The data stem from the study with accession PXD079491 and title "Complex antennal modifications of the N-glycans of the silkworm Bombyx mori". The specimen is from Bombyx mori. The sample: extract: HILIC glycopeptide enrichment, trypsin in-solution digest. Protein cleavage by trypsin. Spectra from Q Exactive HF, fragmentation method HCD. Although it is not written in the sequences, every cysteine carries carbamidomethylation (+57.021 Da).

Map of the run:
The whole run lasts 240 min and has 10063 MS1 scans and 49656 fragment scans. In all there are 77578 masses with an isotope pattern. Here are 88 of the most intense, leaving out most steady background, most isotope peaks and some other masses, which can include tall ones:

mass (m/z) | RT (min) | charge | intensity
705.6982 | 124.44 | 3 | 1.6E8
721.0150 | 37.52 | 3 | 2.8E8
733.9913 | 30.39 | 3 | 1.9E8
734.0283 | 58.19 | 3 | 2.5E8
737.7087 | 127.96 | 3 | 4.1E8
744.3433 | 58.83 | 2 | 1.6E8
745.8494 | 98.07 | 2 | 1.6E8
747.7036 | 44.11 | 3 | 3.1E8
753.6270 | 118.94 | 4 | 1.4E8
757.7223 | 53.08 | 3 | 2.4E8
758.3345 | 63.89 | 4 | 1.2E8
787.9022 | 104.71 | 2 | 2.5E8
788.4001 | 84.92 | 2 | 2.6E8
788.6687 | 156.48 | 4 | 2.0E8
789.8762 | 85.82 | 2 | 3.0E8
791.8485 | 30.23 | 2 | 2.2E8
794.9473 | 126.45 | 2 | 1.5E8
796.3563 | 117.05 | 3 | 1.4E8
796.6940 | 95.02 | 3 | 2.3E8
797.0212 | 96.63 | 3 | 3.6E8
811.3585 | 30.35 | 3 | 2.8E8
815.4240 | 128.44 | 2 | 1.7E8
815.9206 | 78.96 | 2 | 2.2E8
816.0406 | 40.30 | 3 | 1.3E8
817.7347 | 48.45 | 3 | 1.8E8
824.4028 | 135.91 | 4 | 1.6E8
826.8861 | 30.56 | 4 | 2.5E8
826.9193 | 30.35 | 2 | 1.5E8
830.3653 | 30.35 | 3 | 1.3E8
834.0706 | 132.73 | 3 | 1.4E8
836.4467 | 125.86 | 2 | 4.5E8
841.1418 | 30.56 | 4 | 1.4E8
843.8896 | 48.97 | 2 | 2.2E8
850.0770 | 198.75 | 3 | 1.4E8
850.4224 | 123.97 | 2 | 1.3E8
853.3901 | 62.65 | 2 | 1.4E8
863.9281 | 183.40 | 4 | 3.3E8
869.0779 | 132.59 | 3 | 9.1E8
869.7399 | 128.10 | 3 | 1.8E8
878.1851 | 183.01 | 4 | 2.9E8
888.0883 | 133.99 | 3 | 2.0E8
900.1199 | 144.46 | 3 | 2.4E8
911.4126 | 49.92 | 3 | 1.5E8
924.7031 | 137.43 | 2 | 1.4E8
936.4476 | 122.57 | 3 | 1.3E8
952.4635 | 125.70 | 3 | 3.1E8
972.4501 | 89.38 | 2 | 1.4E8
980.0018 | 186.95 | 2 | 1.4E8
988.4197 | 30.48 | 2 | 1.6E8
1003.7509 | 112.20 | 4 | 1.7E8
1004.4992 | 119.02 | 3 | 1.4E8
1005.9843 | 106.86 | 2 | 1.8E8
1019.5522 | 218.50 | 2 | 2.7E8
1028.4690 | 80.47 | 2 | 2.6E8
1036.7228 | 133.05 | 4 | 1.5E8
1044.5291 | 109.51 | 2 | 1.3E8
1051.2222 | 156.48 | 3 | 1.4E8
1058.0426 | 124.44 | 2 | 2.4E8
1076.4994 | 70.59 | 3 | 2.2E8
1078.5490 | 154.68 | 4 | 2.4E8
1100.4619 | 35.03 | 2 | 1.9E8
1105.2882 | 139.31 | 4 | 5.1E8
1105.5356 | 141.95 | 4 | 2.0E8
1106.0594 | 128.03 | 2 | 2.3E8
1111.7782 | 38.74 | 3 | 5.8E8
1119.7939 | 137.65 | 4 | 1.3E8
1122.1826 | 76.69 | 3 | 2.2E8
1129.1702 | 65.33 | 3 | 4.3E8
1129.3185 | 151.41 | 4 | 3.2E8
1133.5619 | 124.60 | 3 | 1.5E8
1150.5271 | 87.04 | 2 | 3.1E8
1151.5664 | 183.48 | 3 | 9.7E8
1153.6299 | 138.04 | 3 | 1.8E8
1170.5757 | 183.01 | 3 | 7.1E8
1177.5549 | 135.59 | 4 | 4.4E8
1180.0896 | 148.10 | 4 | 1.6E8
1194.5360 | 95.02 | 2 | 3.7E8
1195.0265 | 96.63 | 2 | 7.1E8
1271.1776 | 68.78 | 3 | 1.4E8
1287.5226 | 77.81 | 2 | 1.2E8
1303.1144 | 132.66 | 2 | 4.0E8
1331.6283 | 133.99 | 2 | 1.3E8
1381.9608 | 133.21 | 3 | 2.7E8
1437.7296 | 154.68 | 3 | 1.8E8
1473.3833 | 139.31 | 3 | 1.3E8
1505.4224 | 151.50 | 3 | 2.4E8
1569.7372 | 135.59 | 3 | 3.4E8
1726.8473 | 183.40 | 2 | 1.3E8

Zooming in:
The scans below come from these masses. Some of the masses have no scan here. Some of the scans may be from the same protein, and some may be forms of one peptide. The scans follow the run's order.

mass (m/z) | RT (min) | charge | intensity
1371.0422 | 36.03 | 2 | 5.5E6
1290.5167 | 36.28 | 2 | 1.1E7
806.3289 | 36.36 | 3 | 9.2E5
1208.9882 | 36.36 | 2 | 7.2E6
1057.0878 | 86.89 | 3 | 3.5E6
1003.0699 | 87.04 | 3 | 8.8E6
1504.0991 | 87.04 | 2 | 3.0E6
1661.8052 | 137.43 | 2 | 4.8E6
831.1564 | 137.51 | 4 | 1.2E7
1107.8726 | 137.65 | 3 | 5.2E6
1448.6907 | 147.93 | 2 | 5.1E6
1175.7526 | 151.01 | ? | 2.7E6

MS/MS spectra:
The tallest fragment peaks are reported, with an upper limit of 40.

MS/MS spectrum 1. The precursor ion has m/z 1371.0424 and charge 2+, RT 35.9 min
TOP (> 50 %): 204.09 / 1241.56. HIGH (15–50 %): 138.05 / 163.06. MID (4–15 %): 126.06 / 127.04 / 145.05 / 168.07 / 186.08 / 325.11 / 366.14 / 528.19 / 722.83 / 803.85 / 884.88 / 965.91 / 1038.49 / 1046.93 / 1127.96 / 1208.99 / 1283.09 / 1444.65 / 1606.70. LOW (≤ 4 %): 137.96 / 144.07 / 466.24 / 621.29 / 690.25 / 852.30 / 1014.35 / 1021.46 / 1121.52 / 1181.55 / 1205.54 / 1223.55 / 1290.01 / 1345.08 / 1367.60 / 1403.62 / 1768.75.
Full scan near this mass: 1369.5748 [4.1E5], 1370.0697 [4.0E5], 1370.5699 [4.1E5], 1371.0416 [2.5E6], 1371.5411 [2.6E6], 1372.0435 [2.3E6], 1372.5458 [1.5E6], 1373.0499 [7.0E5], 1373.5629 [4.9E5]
Labelled peaks: no ion series assigned
Suggested sequence: no reliable match

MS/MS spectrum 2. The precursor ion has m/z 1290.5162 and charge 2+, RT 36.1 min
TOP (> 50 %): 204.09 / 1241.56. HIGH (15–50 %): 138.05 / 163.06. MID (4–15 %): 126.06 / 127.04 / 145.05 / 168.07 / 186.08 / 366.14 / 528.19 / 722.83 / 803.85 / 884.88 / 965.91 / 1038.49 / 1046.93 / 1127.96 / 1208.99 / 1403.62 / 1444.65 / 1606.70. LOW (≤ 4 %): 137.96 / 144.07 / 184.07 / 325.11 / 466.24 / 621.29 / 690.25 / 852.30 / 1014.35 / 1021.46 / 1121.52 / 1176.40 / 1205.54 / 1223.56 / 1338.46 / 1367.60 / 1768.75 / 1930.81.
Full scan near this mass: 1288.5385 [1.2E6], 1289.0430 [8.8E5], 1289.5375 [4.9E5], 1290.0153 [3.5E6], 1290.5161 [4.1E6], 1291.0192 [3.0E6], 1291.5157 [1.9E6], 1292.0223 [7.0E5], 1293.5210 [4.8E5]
Labelled peaks: no ion series assigned
Suggested sequence: none found

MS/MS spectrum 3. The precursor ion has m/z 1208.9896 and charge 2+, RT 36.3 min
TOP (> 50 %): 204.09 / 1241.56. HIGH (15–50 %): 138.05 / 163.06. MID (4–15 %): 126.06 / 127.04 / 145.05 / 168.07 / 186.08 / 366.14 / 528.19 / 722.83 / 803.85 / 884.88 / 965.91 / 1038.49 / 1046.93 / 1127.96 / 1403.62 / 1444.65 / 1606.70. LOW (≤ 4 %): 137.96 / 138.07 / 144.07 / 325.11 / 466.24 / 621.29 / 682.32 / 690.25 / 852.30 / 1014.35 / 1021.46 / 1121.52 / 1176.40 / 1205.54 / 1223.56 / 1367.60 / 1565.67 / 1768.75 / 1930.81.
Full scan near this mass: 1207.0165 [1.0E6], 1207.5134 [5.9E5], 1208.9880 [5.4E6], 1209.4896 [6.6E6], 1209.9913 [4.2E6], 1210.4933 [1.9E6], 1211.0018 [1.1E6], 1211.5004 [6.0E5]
Labelled peaks:
- 1241.56: Y1
- 204.09: HexNAc
- 138.05: HexNAc fragment
- 168.07: HexNAc-2H2O
- 366.14: HexHexNAc
- 186.08: HexNAc-H2O
- 1444.65: Y2
- 722.83: Y2 2+
- 965.91: Y5 2+
- 1038.49: Y0
- 884.88: Y4 2+
- 803.85: Y3 2+
- 1606.70: Y3
- 528.19: Hex2HexNAc
- 466.24: y3
- 621.29: Y1 2+
- 144.07: HexNAc fragment
- 1930.81: Y5
- 1768.75: Y4
- 682.32: y5
Suggested sequence: LN(+1378.48)ETDYQR - 90%
Source protein: Acyltransferase 3 domain-containing protein (A0A8R2M4E4)

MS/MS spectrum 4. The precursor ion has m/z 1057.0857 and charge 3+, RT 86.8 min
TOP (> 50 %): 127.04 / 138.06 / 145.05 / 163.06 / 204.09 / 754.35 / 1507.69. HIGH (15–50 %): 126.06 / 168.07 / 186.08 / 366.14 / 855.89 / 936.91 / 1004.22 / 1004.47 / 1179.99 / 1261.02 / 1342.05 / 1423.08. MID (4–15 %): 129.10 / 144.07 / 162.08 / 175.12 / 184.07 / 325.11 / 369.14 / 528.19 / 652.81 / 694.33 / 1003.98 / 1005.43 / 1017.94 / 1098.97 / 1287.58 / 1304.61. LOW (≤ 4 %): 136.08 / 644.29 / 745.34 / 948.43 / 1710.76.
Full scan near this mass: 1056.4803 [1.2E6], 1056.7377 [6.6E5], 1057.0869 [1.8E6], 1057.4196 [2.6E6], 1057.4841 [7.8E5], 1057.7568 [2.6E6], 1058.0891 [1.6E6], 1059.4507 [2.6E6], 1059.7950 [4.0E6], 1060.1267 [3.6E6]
Labelled peaks:
- 204.09: HexNAc
- 1507.69: Y1
- 138.06: HexNAc fragment
- 754.35: Y1 2+
- 168.07: HexNAc-2H2O
- 186.08: HexNAc-H2O
- 855.89: Y2 2+
- 936.91: Y3 2+
- 366.14: HexHexNAc
- 1017.94: Y4 2+
- 1304.61: Y0
- 1098.97: Y5 2+
- 144.07: HexNAc fragment
- 175.12: y1
- 528.19: Hex2HexNAc
- 652.81: Y0 2+
- 1710.76: Y2
- 948.43: y7
Suggested sequence: LN(+1864.63)ESFWSEHR - 90%
Source protein: Acyltransferase 3 domain-containing protein (A0A8R2M4E4)

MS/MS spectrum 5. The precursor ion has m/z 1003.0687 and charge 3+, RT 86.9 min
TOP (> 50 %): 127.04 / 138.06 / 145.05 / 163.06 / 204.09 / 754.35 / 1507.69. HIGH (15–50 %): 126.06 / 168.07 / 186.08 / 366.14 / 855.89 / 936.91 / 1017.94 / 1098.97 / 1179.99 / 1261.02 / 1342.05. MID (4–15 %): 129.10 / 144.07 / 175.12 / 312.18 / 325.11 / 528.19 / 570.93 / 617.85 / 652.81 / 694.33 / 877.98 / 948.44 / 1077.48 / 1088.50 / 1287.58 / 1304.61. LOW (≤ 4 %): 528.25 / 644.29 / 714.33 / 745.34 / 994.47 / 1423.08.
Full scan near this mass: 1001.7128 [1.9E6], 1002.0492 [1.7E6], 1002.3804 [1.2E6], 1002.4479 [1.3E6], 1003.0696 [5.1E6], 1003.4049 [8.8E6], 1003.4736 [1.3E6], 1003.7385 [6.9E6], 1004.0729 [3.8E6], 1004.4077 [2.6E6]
Labelled peaks:
- 204.09: HexNAc
- 754.35: Y1 2+
- 1507.69: Y1
- 138.06: HexNAc fragment
- 168.07: HexNAc-2H2O
- 855.89: Y2 2+
- 936.91: Y3 2+
- 186.08: HexNAc-H2O
- 1098.97: Y5 2+
- 366.14: HexHexNAc
- 1017.94: Y4 2+
- 1304.61: Y0
- 652.81: Y0 2+
- 175.12: y1
- 144.07: HexNAc fragment
- 528.19: Hex2HexNAc
- 1077.48: y8
- 948.44: y7
- 570.93: Y2 3+
- 312.18: y2
- 528.25: y4
- 714.33: y5
Suggested sequence: LN(+1702.58)ESFWSEHR - 90%
Source protein: Acyltransferase 3 domain-containing protein (A0A8R2M4E4)

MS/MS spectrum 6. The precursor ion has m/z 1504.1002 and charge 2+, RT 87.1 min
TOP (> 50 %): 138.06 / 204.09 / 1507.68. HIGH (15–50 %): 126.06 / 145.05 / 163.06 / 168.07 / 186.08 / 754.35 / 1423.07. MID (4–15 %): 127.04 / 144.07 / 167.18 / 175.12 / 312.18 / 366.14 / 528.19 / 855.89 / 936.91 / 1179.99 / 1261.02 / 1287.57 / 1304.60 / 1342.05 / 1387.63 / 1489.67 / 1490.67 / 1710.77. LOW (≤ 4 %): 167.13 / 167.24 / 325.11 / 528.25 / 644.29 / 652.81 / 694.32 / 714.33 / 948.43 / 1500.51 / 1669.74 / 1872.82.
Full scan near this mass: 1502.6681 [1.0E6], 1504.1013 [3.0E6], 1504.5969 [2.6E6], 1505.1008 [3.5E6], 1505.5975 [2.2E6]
Labelled peaks:
- 1507.68: Y1
- 204.09: HexNAc
- 138.06: HexNAc fragment
- 168.07: HexNAc-2H2O
- 186.08: HexNAc-H2O
- 754.35: Y1 2+
- 366.14: HexHexNAc
- 1304.60: Y0
- 855.89: Y2 2+
- 144.07: HexNAc fragment
- 1710.77: Y2
- 175.12: y1
- 936.91: Y3 2+
- 312.18: y2
- 528.19: Hex2HexNAc
- 1872.82: Y3
- 652.81: Y0 2+
- 948.43: y7
- 528.25: y4
- 714.33: y5
Suggested sequence: LN(+1702.58)ESFWSEHR - 90%
Source protein: Acyltransferase 3 domain-containing protein (A0A8R2M4E4)

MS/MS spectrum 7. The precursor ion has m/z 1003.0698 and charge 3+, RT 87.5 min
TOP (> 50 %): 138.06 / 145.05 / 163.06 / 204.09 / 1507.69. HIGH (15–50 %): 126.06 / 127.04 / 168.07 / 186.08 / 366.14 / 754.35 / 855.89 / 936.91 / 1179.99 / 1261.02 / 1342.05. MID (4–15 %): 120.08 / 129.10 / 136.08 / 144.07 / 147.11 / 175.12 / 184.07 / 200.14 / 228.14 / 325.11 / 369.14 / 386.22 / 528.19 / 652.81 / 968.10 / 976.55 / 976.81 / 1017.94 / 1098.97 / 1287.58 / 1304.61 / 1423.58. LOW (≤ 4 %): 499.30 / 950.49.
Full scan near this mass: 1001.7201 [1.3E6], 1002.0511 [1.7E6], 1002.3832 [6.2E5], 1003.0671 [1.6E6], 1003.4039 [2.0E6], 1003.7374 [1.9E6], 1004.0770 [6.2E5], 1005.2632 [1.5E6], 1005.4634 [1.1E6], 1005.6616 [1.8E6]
Labelled peaks:
- 204.09: HexNAc
- 138.06: HexNAc fragment
- 1507.69: Y1
- 754.35: Y1 2+
- 168.07: HexNAc-2H2O
- 186.08: HexNAc-H2O
- 855.89: Y2 2+
- 366.14: HexHexNAc
- 936.91: Y3 2+
- 1098.97: Y5 2+
- 1017.94: Y4 2+
- 144.07: HexNAc fragment
- 200.14: a2
- 1304.61: Y0
- 175.12: y1
- 120.08: F immonium
- 528.19: Hex2HexNAc
- 228.14: b2
- 652.81: Y0 2+
Suggested sequence: LN(+1702.58)ESFWSEHR - 90%
Source protein: Acyltransferase 3 domain-containing protein (A0A8R2M4E4)

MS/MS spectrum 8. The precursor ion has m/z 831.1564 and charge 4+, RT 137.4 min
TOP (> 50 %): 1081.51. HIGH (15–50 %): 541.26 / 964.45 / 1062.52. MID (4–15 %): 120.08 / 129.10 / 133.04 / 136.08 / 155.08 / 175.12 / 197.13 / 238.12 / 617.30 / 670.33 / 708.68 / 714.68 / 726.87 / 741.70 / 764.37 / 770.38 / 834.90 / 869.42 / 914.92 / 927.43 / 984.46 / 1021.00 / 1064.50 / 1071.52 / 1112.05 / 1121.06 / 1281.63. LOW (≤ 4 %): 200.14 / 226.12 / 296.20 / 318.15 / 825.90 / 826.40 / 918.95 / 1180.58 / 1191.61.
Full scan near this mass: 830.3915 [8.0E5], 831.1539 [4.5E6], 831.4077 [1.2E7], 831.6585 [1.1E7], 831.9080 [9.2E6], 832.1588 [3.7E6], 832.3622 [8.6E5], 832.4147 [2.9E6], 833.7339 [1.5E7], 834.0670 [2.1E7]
Labelled peaks:
- 1081.51: y9
- 541.26: y9 2+
- 1062.52: b19-H2O 2+
- 964.45: b17 2+
- 914.92: b16 2+
- 984.46: y8
- 136.08: Y immonium
- 726.87: b13 2+
- 834.90: b15 2+
- 133.04: C(cam) immonium
- 197.13: internal VP
- 764.37: y6
- 1121.06: b20 2+
- 670.33: b12 2+
- 1281.63: y11
- 714.68: b19 3+
- 175.12: y1
- 155.08: internal PG
- 1071.52: b19 2+
- 1112.05: b20-H2O 2+
- 1021.00: b18 2+
- 770.38: b14 2+
- 617.30: y5
- 120.08: F immonium
- 927.43: y7
- 826.40: b15-NH3 2+
- 200.14: b2
- 1180.58: y10
- 825.90: b15-H2O 2+
- 318.15: internal PGY
Suggested sequence: AKDFAEINHGQQISECVITVPGYFNQAER - 99%
Source protein: Hypoxia up-regulated protein 1 (101746297, A0A1L6UW57)

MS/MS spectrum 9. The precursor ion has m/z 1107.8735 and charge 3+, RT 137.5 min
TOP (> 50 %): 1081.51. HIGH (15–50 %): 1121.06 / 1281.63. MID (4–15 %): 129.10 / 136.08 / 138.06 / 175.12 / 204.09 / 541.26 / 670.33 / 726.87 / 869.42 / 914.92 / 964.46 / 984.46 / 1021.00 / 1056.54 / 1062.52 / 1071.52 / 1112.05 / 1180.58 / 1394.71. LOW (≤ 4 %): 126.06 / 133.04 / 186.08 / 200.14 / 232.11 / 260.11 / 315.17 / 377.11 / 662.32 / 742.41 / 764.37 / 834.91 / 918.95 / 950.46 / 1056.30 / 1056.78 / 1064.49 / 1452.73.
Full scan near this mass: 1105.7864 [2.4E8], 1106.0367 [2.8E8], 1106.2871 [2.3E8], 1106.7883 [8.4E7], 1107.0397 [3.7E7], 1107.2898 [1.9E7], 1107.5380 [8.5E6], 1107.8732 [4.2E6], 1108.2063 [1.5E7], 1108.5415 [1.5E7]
Same neutral mass as scan 8, at another charge and at about the same time. Recurring here: that scan's b20 2+, y1, y6, y8, y9, y9 2+, y10 and y11.
Labelled peaks:
- 1081.51: y9
- 1121.06: b20 2+
- 1281.63: y11
- 1112.05: b20-H2O 2+
- 964.46: b17 2+
- 1021.00: b18 2+
- 1180.58: y10
- 541.26: y9 2+
- 1394.71: y12
- 914.92: b16 2+
- 136.08: Y immonium
- 1071.52: b19 2+
- 175.12: y1
- 1062.52: b19-H2O 2+
- 984.46: y8
- 726.87: b13 2+
- 670.33: b12 2+
- 834.91: b15 2+
- 764.37: y6
- 1064.49: y9-NH3
- 200.14: b2
- 377.11: internal SEC
- 133.04: C(cam) immonium
- 1452.73: b13
- 315.17: b3
- 662.32: b6
- 260.11: internal CV
- 232.11: internal CV-CO
Suggested sequence: AKDFAEINHGQQISECVITVPGYFNQAER - 99%
Source protein: Hypoxia up-regulated protein 1 (101746297, A0A1L6UW57)

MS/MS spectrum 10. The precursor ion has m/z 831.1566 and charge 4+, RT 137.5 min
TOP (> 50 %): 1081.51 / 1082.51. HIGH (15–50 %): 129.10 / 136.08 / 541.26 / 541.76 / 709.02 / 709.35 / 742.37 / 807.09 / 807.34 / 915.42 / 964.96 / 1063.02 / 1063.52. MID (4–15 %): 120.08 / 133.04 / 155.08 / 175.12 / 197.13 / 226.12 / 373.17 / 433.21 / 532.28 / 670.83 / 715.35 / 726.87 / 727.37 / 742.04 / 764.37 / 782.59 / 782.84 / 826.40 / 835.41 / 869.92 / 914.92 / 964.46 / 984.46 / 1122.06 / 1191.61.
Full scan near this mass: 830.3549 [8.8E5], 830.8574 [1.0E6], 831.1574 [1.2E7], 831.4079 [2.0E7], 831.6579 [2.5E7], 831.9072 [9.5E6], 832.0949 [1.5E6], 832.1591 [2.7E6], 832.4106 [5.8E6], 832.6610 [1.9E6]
The same precursor as scan 8 and at about the same time. Shared peaks include scan 8's b13 2+, b16 2+, b17 2+, y1, y6, y8, y9 and y9 2+.
Labelled peaks:
- 1082.51: y9 iso1
- 1081.51: y9
- 541.76: y9 2+ iso1
- 541.26: y9 2+
- 136.08: Y immonium
- 120.08: F immonium
- 133.04: C(cam) immonium
- 175.12: y1
- 984.46: y8
- 764.37: y6
- 964.46: b17 2+
- 914.92: b16 2+
- 726.87: b13 2+
Suggested sequence: AKDFAEINHGQQISECVITVPGYFNQAER - 90%
Source protein: Hypoxia up-regulated protein 1 (101746297, A0A1L6UW57)

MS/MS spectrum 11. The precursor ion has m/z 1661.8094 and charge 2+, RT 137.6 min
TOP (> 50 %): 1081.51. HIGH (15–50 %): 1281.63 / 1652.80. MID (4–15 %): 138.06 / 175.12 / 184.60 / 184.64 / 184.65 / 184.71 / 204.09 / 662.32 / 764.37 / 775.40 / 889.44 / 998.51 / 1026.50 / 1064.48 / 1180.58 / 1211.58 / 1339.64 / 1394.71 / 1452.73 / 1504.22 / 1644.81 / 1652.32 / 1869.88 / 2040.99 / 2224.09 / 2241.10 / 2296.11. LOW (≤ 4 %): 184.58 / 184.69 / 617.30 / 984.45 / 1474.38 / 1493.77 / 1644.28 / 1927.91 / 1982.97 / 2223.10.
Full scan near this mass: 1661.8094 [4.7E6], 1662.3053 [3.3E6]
Labelled peaks:
- 1081.51: y9
- 1281.63: y11
- 1652.80: precursor-NH3 2+
- 1026.50: b9
- 175.12: y1
- 2241.10: b20
- 1180.58: y10
- 1869.88: y16
- 1394.71: y12
- 1452.73: b13
- 1064.48: y9-NH3
- 2296.11: y20
- 1339.64: b12
- 998.51: a9
- 2224.09: b20-NH3
- 2040.99: b18
- 1211.58: b11
- 764.37: y6
- 775.40: b7
- 662.32: b6
- 889.44: b8
- 1504.22: y26 2+
- 1927.91: b17
- 984.45: y8
- 1493.77: y13
- 617.30: y5
- 1982.97: y17
- 2223.10: b20-H2O
Suggested sequence: AKDFAEINHGQQISECVITVPGYFNQAER picked at isotope +1 - 99%
Source protein: Hypoxia up-regulated protein 1 (101746297, A0A1L6UW57)

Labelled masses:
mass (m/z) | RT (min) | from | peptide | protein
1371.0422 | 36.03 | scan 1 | unlabelled | -
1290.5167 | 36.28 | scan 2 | unlabelled | -
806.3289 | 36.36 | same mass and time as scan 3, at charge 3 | LN(+1378.48)ETDYQR | Acyltransferase 3 domain-containing protein (A0A8R2M4E4)
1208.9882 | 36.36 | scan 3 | LN(+1378.48)ETDYQR | Acyltransferase 3 domain-containing protein (A0A8R2M4E4)
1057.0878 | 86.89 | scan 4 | LN(+1864.63)ESFWSEHR | Acyltransferase 3 domain-containing protein (A0A8R2M4E4)
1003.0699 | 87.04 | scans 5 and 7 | LN(+1702.58)ESFWSEHR | Acyltransferase 3 domain-containing protein (A0A8R2M4E4)
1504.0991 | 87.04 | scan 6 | LN(+1702.58)ESFWSEHR | Acyltransferase 3 domain-containing protein (A0A8R2M4E4)
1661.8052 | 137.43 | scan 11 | AKDFAEINHGQQISECVITVPGYFNQAER picked at isotope +1 | Hypoxia up-regulated protein 1 (A0A1L6UW57)
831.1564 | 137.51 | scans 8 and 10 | AKDFAEINHGQQISECVITVPGYFNQAER | Hypoxia up-regulated protein 1 (A0A1L6UW57)
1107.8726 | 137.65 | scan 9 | AKDFAEINHGQQISECVITVPGYFNQAER | Hypoxia up-regulated protein 1 (A0A1L6UW57)
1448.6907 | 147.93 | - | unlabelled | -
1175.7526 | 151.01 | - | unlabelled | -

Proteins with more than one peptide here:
- Scans 3, 4, 5, 6 and 7: 2 peptides of Acyltransferase 3 domain-containing protein (A0A8R2M4E4). These scans cover residues 25-32 and 116-125 of its 640 residues.